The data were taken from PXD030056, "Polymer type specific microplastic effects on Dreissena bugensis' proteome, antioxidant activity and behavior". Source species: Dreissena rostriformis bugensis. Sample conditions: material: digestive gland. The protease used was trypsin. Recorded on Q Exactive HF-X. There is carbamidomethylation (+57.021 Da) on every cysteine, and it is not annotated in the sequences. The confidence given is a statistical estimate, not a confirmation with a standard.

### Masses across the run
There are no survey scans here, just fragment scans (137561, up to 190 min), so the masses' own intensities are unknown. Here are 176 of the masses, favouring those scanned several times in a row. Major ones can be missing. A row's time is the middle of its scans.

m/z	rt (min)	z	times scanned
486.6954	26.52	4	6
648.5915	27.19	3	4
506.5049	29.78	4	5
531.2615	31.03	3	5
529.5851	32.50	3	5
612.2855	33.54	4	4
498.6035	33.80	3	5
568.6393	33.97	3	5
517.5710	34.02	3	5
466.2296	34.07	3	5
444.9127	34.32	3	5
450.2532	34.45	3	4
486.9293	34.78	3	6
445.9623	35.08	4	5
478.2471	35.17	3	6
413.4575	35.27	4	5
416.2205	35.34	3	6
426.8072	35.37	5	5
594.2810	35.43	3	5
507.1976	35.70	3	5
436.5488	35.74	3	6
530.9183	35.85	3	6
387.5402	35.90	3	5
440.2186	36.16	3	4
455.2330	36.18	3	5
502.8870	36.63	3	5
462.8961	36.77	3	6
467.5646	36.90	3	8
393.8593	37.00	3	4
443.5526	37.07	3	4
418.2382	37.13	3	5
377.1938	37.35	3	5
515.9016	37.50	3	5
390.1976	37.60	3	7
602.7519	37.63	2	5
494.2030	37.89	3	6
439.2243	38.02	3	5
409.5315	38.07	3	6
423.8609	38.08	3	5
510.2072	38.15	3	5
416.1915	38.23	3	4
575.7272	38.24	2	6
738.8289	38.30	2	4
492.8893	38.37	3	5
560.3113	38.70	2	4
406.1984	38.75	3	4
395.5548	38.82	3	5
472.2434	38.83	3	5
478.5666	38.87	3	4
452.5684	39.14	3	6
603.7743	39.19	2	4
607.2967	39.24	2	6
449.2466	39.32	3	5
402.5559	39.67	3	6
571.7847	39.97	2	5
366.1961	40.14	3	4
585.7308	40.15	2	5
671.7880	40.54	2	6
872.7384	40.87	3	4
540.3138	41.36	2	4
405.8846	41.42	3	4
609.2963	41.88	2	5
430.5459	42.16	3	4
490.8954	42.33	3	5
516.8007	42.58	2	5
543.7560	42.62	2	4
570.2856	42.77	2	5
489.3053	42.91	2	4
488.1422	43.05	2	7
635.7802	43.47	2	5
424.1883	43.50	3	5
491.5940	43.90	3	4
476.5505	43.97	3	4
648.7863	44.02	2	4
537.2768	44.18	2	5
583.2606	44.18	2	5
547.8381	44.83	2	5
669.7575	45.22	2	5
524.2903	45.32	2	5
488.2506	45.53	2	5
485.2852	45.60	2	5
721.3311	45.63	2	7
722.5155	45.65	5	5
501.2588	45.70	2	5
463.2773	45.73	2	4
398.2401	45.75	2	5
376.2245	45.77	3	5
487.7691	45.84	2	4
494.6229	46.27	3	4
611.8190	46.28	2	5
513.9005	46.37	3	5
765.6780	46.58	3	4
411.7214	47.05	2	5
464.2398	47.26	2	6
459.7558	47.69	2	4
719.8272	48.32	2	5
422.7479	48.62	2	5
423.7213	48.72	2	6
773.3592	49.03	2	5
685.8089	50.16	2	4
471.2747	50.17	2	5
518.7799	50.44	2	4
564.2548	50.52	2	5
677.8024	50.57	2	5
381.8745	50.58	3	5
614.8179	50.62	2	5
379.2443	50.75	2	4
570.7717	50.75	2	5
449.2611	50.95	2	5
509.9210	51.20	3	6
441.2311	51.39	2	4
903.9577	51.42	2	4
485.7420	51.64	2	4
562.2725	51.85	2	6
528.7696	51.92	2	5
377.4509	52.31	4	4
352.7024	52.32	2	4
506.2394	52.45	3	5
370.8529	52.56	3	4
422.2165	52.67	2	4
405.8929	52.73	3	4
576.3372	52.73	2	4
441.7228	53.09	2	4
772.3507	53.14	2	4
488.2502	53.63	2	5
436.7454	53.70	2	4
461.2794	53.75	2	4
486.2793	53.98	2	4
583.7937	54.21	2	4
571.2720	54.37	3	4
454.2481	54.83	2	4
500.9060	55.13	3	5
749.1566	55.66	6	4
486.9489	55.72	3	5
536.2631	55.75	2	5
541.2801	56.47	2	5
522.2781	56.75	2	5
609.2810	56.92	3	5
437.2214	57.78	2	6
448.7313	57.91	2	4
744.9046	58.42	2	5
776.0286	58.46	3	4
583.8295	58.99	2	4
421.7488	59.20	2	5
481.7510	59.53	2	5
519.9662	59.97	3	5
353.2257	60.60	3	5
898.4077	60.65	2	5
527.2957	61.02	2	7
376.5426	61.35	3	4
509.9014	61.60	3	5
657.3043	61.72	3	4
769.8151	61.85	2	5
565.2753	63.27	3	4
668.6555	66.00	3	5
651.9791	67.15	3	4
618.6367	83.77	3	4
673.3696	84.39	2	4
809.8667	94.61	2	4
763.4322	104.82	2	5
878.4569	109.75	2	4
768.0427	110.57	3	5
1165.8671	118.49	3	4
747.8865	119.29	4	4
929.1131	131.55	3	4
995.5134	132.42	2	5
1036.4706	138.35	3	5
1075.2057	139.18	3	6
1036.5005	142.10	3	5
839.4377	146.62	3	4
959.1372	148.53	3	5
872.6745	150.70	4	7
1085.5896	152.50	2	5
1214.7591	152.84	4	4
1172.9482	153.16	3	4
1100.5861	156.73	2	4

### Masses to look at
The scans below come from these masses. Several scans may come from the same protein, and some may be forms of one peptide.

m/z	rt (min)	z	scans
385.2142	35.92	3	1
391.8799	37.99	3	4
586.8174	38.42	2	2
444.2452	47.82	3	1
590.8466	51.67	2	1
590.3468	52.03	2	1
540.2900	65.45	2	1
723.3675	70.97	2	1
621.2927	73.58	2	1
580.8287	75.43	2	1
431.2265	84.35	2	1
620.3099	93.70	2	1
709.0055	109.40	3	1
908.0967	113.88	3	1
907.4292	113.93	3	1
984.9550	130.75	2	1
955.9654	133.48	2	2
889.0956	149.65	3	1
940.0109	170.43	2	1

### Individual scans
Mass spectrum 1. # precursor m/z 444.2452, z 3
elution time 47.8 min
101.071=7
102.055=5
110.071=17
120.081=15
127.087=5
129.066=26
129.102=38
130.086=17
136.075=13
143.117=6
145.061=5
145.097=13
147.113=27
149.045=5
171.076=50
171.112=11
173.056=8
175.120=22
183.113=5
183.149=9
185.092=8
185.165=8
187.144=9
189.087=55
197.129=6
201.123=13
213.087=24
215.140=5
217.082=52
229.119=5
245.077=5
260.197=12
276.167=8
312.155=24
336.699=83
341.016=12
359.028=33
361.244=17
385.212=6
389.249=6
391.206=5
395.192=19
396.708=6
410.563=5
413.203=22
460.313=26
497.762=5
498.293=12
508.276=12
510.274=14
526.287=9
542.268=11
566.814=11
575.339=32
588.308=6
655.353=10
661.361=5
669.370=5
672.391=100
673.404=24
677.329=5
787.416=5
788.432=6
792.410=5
Call: TPLGGIHLHETR (confidence 90%)
From: DMAP1-binding domain-containing protein (DPMN_172146, A0A9D4E2E3, Dreissena polymorpha)
Assigned peaks: 102.055 imm. E, 110.071 imm. H, 171.112 a2, 175.120 y1, 276.167 y2, 396.708 y6++, 410.563 y11+++, 510.274 y9++, 542.268 y4, 566.814 y10++, 655.353 y5, 792.410 y6

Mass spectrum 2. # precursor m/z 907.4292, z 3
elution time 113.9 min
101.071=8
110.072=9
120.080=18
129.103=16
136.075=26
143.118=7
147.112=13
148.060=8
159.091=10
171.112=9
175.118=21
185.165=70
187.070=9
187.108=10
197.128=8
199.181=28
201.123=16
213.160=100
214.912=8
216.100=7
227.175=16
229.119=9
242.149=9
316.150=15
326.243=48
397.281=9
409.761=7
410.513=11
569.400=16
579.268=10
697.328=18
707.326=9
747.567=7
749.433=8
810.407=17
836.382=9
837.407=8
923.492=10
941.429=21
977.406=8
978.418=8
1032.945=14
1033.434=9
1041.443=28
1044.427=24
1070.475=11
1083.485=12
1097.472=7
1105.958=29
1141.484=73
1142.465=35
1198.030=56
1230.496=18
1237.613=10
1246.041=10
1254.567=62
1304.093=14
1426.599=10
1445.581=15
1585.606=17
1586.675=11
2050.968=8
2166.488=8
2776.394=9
Call: IVIIAEQRPDCPEEESFQWMSR (confidence 99%)
From: DMAP1-binding domain-containing protein (DPMN_172146, A0A9D4E2E3, Dreissena polymorpha)
Assigned peaks: 101.071 imm. Q, 120.080 imm. F, 159.091 imm. W, 175.118 y1, 185.165 a2, 199.181 internal II-CO, 213.160 b2, 227.175 internal II, 326.243 b3, 397.281 internal VIIA, 579.268 y4, 707.326 y5, 836.382 y6-H2O, 941.429 y7, 977.406 y15++, 1032.945 y16-NH3++, 1041.443 y16++, 1070.475 y8, 1105.958 y17++, 1141.484 y18++, 1198.030 y19++, 1246.041 y20-NH3++, 1254.567 y20++, 1304.093 y21++

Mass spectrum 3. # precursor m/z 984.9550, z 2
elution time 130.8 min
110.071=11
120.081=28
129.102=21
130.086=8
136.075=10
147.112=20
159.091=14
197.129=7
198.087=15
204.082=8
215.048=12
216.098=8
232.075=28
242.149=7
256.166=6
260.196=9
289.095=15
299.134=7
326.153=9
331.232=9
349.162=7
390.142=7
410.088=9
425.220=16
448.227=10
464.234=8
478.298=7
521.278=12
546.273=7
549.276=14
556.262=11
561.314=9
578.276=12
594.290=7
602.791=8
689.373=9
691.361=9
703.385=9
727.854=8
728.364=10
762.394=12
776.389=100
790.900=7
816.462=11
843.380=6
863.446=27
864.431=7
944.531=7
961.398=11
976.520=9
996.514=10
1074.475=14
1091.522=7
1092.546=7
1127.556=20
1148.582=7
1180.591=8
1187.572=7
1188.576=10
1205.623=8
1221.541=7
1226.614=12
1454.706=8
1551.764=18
Call: ACGEPPMVMSCSALFALK (confidence 99%)
From: FAD-binding PCMH-type domain-containing protein (DPMN_053546, A0A9D4CMA9, Dreissena polymorpha)
Assigned peaks: 120.081 imm. F, 129.102 y1-H2O, 130.086 y1-NH3, 147.112 y1, 204.082 a2, 232.075 b2, 260.196 y2, 289.095 b3, 326.153 internal PPM, 331.232 y3, 425.220 internal PPMV, 478.298 y4, 556.262 internal PPMVM, 727.854 y13++, 776.389 y14++, 996.514 y9, 1127.556 y10, 1226.614 y11, 1454.706 y13, 1551.764 y14
Looks chimeric with: AAIPNHVIQM[+15.9949]LNNFPSNLHPM[+15.9949]SQFSAAITALNTESK (4+, m/z 985.50): 256.166 b3, 464.234 y4, 578.276 y5, 691.361 y6, 703.385 b7, 762.394 y7, 816.462 b8, 863.446 y8, 944.531 b9, 976.520 y9, 1205.623 y12

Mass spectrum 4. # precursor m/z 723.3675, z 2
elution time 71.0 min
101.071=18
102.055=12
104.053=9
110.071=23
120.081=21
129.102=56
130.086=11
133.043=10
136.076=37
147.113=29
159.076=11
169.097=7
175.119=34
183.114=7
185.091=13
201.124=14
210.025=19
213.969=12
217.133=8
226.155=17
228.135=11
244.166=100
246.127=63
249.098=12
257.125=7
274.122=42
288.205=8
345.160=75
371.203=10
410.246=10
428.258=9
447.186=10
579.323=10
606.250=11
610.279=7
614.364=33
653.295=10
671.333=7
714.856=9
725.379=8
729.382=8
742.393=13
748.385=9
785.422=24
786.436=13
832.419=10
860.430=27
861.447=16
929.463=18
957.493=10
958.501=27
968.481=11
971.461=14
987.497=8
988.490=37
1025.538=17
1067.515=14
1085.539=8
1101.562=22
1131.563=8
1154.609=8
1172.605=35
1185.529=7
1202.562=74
Call: CLALQMDVRDPK (confidence 75%)
Assigned peaks: 101.071 imm. Q, 104.053 imm. M, 129.102 y1-H2O, 130.086 y1-NH3, 133.043 a1, 147.113 y1, 226.155 y2-H2O, 244.166 y2, 246.127 a2, 274.122 b2, 345.160 b3, 371.203 internal DVR, 614.364 y5, 714.856 p-NH3++, 729.382 y6, 860.430 y7, 971.461 y8-NH3, 988.490 y8, 1101.562 y9, 1154.609 y10-H2O, 1172.605 y10, 1185.529 b10-NH3, 1202.562 b10

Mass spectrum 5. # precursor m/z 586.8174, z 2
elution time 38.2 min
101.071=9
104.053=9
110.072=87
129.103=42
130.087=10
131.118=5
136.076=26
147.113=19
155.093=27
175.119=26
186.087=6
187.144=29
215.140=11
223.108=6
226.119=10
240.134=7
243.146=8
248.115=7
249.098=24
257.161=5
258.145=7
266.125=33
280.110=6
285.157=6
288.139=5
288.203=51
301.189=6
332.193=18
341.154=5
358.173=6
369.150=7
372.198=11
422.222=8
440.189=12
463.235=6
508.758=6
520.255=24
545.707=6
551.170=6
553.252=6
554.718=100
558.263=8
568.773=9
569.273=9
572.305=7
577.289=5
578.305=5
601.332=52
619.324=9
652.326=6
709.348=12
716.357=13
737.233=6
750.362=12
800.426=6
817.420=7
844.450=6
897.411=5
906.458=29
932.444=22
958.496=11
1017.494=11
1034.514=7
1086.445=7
Call: TLNKDPTDIR (confidence 99%)
From: FAD-binding PCMH-type domain-containing protein (DPMN_053546, A0A9D4CMA9, Dreissena polymorpha)
Assigned peaks: 175.119 y1, 187.144 a2, 215.140 b2, 288.203 y2, 301.189 a3, 358.173 internal NKD, 572.305 b5, 578.305 p-NH3++, 601.332 y5, 652.326 b6-NH3, 716.357 y6, 844.450 y7, 958.496 y8

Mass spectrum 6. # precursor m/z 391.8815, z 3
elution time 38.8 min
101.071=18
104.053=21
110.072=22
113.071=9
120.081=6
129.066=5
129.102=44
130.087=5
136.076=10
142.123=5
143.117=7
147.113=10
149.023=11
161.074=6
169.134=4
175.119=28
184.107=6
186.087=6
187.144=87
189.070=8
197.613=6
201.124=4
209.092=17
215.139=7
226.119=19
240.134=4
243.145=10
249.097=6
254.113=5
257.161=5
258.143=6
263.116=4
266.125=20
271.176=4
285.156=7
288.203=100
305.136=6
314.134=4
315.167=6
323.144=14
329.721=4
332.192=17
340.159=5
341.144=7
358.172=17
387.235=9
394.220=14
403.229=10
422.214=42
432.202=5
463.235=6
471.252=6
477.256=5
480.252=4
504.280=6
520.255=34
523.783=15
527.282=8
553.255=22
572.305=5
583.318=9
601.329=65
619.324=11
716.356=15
Call: TLNKDPTDIR selected as M+1 (confidence 99%)
From: FAD-binding PCMH-type domain-containing protein (DPMN_053546, A0A9D4CMA9, Dreissena polymorpha)
Assigned peaks: 175.119 y1, 187.144 a2, 215.139 b2, 271.176 y2-NH3, 288.203 y2, 314.134 internal DPT, 358.172 internal NKD, 403.229 y3, 504.280 y4, 527.282 y9-H2O++, 572.305 b5, 583.318 y5-H2O, 601.329 y5, 716.356 y6

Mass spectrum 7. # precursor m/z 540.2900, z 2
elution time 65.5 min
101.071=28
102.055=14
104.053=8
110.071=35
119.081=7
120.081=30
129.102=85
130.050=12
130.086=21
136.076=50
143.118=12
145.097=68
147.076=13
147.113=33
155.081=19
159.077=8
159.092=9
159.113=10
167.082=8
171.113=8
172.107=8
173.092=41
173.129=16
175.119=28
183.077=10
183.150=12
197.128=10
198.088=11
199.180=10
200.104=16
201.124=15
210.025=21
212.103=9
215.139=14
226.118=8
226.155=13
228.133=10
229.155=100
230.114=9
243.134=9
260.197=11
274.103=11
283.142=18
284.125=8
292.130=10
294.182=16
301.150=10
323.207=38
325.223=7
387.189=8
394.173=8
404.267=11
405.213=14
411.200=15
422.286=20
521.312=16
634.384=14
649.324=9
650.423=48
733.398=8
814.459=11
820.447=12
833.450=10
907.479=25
Call: TASGEIVQFK (confidence 99%)
From: DMAP1-binding domain-containing protein (DPMN_172146, A0A9D4E2E3, Dreissena polymorpha)
Assigned peaks: 101.071 imm. Q, 102.055 imm. E, 120.081 imm. F, 129.102 y1-H2O, 130.086 y1-NH3, 145.097 a2, 147.113 y1, 155.081 b2-H2O, 173.092 b2, 274.103 internal SGE, 294.182 y2, 387.189 internal SGEI, 405.213 y3-NH3, 521.312 y4, 634.384 y5, 820.447 y7, 907.479 y8

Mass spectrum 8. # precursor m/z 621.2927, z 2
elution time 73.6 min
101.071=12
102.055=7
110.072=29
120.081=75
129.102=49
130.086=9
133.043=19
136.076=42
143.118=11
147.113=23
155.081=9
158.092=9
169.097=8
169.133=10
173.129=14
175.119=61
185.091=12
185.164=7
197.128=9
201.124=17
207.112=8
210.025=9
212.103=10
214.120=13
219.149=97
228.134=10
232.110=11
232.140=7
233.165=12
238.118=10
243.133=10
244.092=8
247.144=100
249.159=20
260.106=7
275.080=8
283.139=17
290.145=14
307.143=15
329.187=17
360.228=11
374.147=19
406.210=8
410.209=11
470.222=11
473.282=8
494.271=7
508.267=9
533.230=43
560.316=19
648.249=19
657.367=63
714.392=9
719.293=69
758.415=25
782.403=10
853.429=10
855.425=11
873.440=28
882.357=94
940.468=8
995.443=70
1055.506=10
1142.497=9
Call: VFLYADNEDR (confidence 99%)
From: Uncharacterized protein (DPMN_046091, A0A9D4D772, Dreissena polymorpha)
Assigned peaks: 102.055 imm. E, 120.081 imm. F, 136.076 imm. Y, 158.092 y1-NH3, 175.119 y1, 219.149 a2, 244.092 internal NE, 247.144 b2, 290.145 y2, 360.228 b3, 533.230 y4, 648.249 y5, 719.293 y6, 882.357 y7, 995.443 y8, 1142.497 y9
Looks chimeric with: VNCVCPGTVDTPSLQGR (3+, m/z 620.63): 214.120 b2, 232.140 y2, 374.147 b3, 473.282 y4, 560.316 y5, 657.367 y6, 758.415 y7, 873.440 y8

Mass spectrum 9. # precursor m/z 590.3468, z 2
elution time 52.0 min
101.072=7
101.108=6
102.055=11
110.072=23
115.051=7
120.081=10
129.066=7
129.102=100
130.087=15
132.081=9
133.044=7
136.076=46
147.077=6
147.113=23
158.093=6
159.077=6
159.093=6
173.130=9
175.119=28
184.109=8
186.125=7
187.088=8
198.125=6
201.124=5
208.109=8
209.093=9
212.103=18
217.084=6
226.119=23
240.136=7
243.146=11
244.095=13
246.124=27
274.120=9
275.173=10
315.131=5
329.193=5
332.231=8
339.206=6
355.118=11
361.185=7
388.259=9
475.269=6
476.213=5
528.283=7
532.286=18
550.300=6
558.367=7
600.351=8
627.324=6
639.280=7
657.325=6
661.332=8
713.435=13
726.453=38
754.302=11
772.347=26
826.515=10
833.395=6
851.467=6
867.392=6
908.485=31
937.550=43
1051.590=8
Call: KNPNPAGILGAK (confidence 99%)
From: FAD-binding PCMH-type domain-containing protein (DPMN_053546, A0A9D4CMA9, Dreissena polymorpha)
Assigned peaks: 101.108 a1, 129.102 y1-H2O, 130.087 y1-NH3, 147.113 y1, 201.124 y2-NH3, 226.119 b2-NH3, 243.146 b2, 275.173 y3, 339.206 internal PAGI, 388.259 y4, 550.300 internal PNPAGI, 558.367 y6, 661.332 b7-H2O, 726.453 y8, 937.550 y10, 1051.590 y11

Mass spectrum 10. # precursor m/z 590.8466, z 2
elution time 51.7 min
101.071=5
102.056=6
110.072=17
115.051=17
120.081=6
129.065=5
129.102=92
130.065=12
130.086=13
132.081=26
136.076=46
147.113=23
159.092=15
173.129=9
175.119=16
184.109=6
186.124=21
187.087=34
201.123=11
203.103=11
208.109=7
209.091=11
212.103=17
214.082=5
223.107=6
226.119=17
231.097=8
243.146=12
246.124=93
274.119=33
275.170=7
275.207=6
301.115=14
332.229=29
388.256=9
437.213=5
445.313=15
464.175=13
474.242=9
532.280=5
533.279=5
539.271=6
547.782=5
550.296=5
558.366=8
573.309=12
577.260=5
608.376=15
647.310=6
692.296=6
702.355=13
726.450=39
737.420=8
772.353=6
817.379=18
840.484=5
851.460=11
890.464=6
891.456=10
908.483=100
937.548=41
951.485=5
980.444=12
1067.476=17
Call: KNPNPAGILGAK selected as M+1 (confidence 99%)
From: FAD-binding PCMH-type domain-containing protein (DPMN_053546, A0A9D4CMA9, Dreissena polymorpha)
Assigned peaks: 129.102 y1-H2O, 130.086 y1-NH3, 147.113 y1, 201.123 y2-NH3, 226.119 b2-NH3, 243.146 b2, 275.170 y3, 388.256 y4, 437.213 b4-NH3, 533.279 b5-H2O, 558.366 y6, 726.450 y8, 840.484 y9, 937.548 y10

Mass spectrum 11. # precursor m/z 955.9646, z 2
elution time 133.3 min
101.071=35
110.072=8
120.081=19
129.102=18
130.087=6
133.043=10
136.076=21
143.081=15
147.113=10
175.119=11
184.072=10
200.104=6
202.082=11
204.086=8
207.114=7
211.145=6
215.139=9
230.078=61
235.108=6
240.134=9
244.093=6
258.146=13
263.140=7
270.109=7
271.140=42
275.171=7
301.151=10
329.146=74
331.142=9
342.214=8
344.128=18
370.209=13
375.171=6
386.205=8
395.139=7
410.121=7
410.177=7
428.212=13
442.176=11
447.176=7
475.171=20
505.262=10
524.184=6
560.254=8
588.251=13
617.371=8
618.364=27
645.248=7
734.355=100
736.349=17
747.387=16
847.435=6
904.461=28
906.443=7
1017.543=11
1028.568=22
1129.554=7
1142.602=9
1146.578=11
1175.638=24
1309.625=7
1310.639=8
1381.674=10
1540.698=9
Call: AAQVCAFELGIPMDM[+15.9949]IK selected as M+1 (confidence 25%); AAQVCAFELGIPM[+15.9949]DMIK selected as M+1 (confidence 20%)
These differ only in where the modification sits.
From: FAD-binding PCMH-type domain-containing protein (DPMN_053546, A0A9D4CMA9, Dreissena polymorpha), if the peptide is right
Assigned peaks, assuming the first: 101.071 imm. Q, 120.081 imm. F, 129.102 y1-H2O, 130.087 y1-NH3, 133.043 imm. C(cam), 143.081 b2, 147.113 y1, 271.140 b3, 342.214 a4, 370.209 b4

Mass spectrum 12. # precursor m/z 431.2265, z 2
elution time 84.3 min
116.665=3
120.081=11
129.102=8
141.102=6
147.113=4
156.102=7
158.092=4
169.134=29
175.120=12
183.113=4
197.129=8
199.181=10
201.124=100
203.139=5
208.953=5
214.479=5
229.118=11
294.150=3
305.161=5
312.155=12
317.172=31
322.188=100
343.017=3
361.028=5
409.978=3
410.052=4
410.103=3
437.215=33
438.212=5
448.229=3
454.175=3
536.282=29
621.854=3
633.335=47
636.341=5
Call: DIPVDFR (confidence 95%)
From: FAD-binding PCMH-type domain-containing protein (DPMN_053546, A0A9D4CMA9, Dreissena polymorpha)
Assigned peaks: 120.081 imm. F, 158.092 y1-NH3, 169.134 internal PV-CO, 175.120 y1, 197.129 internal PV, 201.124 a2, 229.118 b2, 305.161 y2-NH3, 312.155 internal PVD, 317.172 y5++, 322.188 y2, 437.215 y3, 536.282 y4, 633.335 y5

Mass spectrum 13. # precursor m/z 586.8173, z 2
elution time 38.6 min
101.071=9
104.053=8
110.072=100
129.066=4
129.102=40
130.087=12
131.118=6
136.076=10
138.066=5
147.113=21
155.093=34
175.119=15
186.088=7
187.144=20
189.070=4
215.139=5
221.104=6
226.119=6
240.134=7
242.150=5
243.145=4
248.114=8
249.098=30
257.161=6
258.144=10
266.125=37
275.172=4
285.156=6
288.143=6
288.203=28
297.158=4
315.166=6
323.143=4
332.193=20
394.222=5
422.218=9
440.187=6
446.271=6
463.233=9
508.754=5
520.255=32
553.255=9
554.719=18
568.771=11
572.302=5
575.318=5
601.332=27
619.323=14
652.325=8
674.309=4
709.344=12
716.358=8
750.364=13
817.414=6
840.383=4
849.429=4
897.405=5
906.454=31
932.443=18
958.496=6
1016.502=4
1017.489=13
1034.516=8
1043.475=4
Same precursor as scan 5 and at about the same time. Shared peaks include that scan's b2, b5, y1, y2, y5, y6 and y8.
Call: TLNKDPTDIR (confidence 98%)
From: FAD-binding PCMH-type domain-containing protein (DPMN_053546, A0A9D4CMA9, Dreissena polymorpha)
Assigned peaks: 175.119 y1, 187.144 a2, 215.139 b2, 288.203 y2, 572.302 b5, 601.332 y5, 652.325 b6-NH3, 716.358 y6, 958.496 y8

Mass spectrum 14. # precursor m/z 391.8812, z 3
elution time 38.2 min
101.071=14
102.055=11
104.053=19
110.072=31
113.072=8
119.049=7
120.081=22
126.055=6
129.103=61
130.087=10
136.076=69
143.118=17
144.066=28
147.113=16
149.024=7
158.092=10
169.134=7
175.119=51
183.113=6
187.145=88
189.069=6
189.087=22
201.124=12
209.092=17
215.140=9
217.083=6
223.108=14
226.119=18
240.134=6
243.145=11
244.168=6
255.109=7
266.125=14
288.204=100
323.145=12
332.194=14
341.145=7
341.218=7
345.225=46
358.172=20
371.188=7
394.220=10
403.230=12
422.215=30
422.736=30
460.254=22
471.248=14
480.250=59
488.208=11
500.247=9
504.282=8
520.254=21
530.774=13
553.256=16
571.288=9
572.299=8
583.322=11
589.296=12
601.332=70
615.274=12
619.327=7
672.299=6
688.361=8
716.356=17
Call: TLNKDPTDIR selected as M+1 (confidence 99%)
From: FAD-binding PCMH-type domain-containing protein (DPMN_053546, A0A9D4CMA9, Dreissena polymorpha)
Assigned peaks: 158.092 y1-NH3, 175.119 y1, 187.145 a2, 215.140 b2, 288.204 y2, 358.172 internal NKD, 403.230 y3, 422.736 y7++, 504.282 y4, 572.299 b5, 583.322 y5-H2O, 601.332 y5, 716.356 y6

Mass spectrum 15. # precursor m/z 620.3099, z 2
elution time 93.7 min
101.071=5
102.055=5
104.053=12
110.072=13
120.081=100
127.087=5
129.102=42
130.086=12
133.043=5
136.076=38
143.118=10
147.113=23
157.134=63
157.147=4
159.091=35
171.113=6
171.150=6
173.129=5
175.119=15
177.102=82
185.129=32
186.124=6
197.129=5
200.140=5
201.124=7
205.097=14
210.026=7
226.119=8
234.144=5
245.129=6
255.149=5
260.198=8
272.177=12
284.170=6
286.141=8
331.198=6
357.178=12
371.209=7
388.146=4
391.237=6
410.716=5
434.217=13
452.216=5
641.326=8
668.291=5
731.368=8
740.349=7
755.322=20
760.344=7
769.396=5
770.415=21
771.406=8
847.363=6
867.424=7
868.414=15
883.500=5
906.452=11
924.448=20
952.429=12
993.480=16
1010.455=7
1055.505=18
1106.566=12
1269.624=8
Call: LAWLSTDSMSK selected as M+1 (confidence 99%)
From: DMAP1-binding domain-containing protein (DPMN_172146, A0A9D4E2E3, Dreissena polymorpha)
Assigned peaks: 104.053 imm. M, 129.102 y1-H2O, 130.086 y1-NH3, 147.113 y1, 157.134 a2, 159.091 imm. W, 185.129 b2, 234.144 y2, 371.209 b3, 452.216 y4, 668.291 y6, 755.322 y7, 868.414 y8

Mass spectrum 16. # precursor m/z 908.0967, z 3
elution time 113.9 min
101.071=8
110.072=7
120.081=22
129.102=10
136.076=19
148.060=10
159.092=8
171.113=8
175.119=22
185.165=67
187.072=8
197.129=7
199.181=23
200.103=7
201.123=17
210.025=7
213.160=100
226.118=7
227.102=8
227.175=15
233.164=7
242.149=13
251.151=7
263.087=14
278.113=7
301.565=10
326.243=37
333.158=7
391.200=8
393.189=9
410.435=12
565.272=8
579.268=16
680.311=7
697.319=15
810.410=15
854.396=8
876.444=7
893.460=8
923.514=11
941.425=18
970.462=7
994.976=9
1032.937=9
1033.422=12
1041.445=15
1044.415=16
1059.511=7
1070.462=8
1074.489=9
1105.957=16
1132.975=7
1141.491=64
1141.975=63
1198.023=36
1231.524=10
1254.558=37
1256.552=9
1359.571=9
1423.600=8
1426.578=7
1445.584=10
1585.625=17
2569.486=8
Call: IVIIAEQRPDCPEEESFQWMSR selected as M+2 (confidence 99%)
From: DMAP1-binding domain-containing protein (DPMN_172146, A0A9D4E2E3, Dreissena polymorpha)
Assigned peaks: 101.071 imm. Q, 120.081 imm. F, 159.092 imm. W, 175.119 y1, 185.165 a2, 199.181 internal II-CO, 213.160 b2, 227.102 internal PE, 227.175 internal II, 326.243 b3, 393.189 y3, 579.268 y4, 854.396 y6, 941.425 y7, 1032.937 y16-NH3++, 1041.445 y16++, 1070.462 y8, 1105.957 y17++, 1132.975 y18-NH3++, 1141.491 y18++, 1198.023 y19++, 1254.558 y20++, 1585.625 y12

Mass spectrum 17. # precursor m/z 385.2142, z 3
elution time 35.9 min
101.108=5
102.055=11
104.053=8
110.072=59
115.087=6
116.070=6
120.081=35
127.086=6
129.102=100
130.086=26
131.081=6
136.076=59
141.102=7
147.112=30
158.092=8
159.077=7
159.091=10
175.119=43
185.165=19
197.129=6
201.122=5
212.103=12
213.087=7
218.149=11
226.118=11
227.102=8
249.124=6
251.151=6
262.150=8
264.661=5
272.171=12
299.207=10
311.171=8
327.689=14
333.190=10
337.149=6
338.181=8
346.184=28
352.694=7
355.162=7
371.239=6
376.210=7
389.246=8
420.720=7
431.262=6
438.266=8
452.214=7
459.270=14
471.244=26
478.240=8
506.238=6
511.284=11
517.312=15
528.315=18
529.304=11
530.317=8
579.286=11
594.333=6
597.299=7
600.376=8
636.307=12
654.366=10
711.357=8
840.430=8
Call: VLTGEHQLTR (confidence 99%)
From: FAD-binding PCMH-type domain-containing protein (DPMN_053546, A0A9D4CMA9, Dreissena polymorpha)
Assigned peaks: 102.055 imm. E, 110.072 imm. H, 158.092 y1-NH3, 175.119 y1, 185.165 a2, 327.689 y5++, 371.239 y3-H2O, 389.246 y3, 420.720 y7++, 471.244 y8++, 517.312 y4, 654.366 y5, 840.430 y7

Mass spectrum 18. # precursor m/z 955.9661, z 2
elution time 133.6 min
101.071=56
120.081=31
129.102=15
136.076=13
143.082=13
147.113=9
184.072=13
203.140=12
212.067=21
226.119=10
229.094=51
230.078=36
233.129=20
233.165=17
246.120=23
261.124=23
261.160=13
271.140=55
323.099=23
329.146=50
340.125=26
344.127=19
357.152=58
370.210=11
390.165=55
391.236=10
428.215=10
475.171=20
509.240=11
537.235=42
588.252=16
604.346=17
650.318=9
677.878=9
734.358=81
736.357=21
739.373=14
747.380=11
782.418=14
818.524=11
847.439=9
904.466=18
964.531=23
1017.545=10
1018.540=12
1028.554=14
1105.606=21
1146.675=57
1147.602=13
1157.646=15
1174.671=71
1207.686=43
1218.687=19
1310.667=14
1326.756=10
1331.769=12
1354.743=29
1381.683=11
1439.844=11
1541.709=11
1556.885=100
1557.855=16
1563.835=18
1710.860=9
Call: no peptide assigned

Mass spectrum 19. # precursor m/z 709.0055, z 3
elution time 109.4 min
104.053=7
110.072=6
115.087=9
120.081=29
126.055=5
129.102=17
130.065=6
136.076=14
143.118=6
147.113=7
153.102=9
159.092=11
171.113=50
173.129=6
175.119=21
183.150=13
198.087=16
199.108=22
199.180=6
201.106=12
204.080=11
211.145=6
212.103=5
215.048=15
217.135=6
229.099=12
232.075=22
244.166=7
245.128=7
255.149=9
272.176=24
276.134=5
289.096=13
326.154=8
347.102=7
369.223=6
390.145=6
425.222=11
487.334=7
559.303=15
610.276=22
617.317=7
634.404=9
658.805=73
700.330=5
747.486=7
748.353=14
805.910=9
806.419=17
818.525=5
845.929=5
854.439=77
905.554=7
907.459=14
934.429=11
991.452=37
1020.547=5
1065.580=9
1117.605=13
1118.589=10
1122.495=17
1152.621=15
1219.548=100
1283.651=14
Relative to scan 3, this peptide measures about 156.10 Da heavier. Shared peaks include scan 3's b2 and b3. Shifted by that mass, divided by the ion's charge: scan 3's y3 to 487.334 (y4 here), y4 to 634.404 (y5 here), y9 to 1152.621 (y10 here), y10 to 1283.651 (y11 here), y13++ to 805.910 (y14++ here).
Call: ACGEPPMVMSCSALFALKR (confidence 99%)
From: FAD-binding PCMH-type domain-containing protein (DPMN_053546, A0A9D4CMA9, Dreissena polymorpha)
Assigned peaks: 104.053 imm. M, 120.081 imm. F, 175.119 y1, 204.080 a2, 232.075 b2, 289.096 b3, 326.154 internal PPM, 347.102 internal CGE, 425.222 internal PPMV, 487.334 y4, 634.404 y5, 747.486 y6, 805.910 y14++, 818.525 y7, 845.929 y15-NH3++, 854.439 y15++, 905.554 y8, 1065.580 y9, 1152.621 y10, 1283.651 y11
Looks chimeric with: TPPMGWMQWQR (2+, m/z 709.33): 199.108 b2, 617.317 y4, 748.353 y5, 934.429 y6, 991.452 y7, 1122.495 y8, 1219.548 y9

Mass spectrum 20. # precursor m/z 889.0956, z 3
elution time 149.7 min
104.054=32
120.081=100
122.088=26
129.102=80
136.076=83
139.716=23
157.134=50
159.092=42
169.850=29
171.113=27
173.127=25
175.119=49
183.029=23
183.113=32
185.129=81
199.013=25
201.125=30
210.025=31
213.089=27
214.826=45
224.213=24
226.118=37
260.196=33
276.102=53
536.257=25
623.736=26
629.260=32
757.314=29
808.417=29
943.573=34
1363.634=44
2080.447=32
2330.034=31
Call: no reliable match

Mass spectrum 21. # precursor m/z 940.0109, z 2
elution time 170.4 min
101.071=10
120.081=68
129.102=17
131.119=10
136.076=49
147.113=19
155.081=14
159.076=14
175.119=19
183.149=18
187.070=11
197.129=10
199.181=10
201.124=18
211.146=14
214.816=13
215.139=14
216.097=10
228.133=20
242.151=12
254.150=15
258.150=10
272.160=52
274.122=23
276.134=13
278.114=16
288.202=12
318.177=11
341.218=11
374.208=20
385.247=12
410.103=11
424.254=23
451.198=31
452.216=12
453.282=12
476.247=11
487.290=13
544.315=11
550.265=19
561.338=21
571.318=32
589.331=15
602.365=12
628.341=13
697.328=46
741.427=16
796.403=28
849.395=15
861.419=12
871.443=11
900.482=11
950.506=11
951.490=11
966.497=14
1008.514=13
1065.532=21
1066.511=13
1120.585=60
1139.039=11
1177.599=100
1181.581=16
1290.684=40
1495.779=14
Call: TGLLGFLGPGGLVFVCGSK (confidence 99%)
From: DMAP1-binding domain-containing protein (DPMN_172146, A0A9D4E2E3, Dreissena polymorpha)
Assigned peaks: 120.081 imm. F, 129.102 y1-H2O, 147.113 y1, 155.081 internal GP, 159.076 b2, 228.133 internal GGL, 254.150 b3-H2O, 272.160 b3, 341.218 internal GLLG, 385.247 b4, 424.254 b5-H2O, 451.198 y4, 550.265 y5, 561.338 a6, 571.318 b6-H2O, 589.331 b6, 697.328 y6, 741.427 b8-H2O, 796.403 y7, 966.497 y9, 1120.585 y11, 1177.599 y12, 1290.684 y13

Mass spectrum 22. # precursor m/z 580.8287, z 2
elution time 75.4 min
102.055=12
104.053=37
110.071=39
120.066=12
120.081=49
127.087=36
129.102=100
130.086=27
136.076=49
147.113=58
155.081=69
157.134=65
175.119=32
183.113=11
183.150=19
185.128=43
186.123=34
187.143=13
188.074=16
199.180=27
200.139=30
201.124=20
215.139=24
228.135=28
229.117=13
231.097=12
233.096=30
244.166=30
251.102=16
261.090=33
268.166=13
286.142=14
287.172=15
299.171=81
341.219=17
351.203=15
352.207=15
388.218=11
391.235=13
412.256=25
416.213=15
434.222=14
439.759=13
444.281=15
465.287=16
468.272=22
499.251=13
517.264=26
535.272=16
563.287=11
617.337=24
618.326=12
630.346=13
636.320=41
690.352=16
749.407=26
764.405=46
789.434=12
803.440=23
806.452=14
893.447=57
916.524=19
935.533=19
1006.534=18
Call: ALNLLTTGKET (confidence 98%)
From: Uncharacterized protein (DPMN_046091, A0A9D4D772, Dreissena polymorpha)
Assigned peaks: 102.055 y1-H2O, 120.066 y1, 157.134 a2, 185.128 b2, 231.097 y2-H2O, 287.172 internal TGK, 299.171 b3, 341.219 internal LNL, 388.218 internal TTGK, 412.256 b4, 416.213 y4-H2O, 434.222 y4, 517.264 y5-H2O, 535.272 y5, 636.320 y6, 749.407 y7

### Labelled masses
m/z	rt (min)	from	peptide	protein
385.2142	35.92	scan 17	VLTGEHQLTR	FAD-binding PCMH-type domain-containing protein (A0A9D4CMA9)
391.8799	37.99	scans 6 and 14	TLNKDPTDIR selected as M+1	FAD-binding PCMH-type domain-containing protein (A0A9D4CMA9)
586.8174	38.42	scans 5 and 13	TLNKDPTDIR	FAD-binding PCMH-type domain-containing protein (A0A9D4CMA9)
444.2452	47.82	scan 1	TPLGGIHLHETR	DMAP1-binding domain-containing protein (A0A9D4E2E3)
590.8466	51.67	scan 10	KNPNPAGILGAK selected as M+1	FAD-binding PCMH-type domain-containing protein (A0A9D4CMA9)
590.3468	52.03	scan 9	KNPNPAGILGAK	FAD-binding PCMH-type domain-containing protein (A0A9D4CMA9)
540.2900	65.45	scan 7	TASGEIVQFK	DMAP1-binding domain-containing protein (A0A9D4E2E3)
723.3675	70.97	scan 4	CLALQMDVRDPK (uncertain)	-
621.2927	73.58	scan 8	VFLYADNEDR	Uncharacterized protein (A0A9D4D772)
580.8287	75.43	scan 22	ALNLLTTGKET	Uncharacterized protein (A0A9D4D772)
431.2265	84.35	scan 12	DIPVDFR	FAD-binding PCMH-type domain-containing protein (A0A9D4CMA9)
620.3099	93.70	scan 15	LAWLSTDSMSK selected as M+1	DMAP1-binding domain-containing protein (A0A9D4E2E3)
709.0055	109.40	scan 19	ACGEPPMVMSCSALFALKR	FAD-binding PCMH-type domain-containing protein (A0A9D4CMA9)
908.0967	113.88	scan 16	IVIIAEQRPDCPEEESFQWMSR selected as M+2	DMAP1-binding domain-containing protein (A0A9D4E2E3)
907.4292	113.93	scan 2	IVIIAEQRPDCPEEESFQWMSR	DMAP1-binding domain-containing protein (A0A9D4E2E3)
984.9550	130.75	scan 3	ACGEPPMVMSCSALFALK	FAD-binding PCMH-type domain-containing protein (A0A9D4CMA9)
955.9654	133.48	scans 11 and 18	AAQVCAFELGIPMDM[+15.9949]IK selected as M+1 (only a guess)	FAD-binding PCMH-type domain-containing protein (A0A9D4CMA9), if the peptide is right
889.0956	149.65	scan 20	no label	-
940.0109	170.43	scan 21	TGLLGFLGPGGLVFVCGSK	DMAP1-binding domain-containing protein (A0A9D4E2E3)

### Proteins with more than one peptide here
- Scans 1, 2, 7, 15, 16 and 21: 5 peptides of DMAP1-binding domain-containing protein (DPMN_172146, A0A9D4E2E3, Dreissena polymorpha). These scans cover residues 433-442, 447-457, 764-782, 829-850 and 877-888 of its 1550 residues.
- Scans 3, 5, 6, 9, 10, 12, 13, 14, 17 and 19: 6 peptides of FAD-binding PCMH-type domain-containing protein (DPMN_053546, A0A9D4CMA9, Dreissena polymorpha). These scans cover residues 949-958, 1172-1181, 1241-1247 and 1253-1283 of its 1301 residues. Scan 11 may belong here too.
- Scans 8 and 22: 2 peptides of Uncharacterized protein (DPMN_046091, A0A9D4D772, Dreissena polymorpha). These scans cover residues 95-104 and 310-320 of its 320 residues.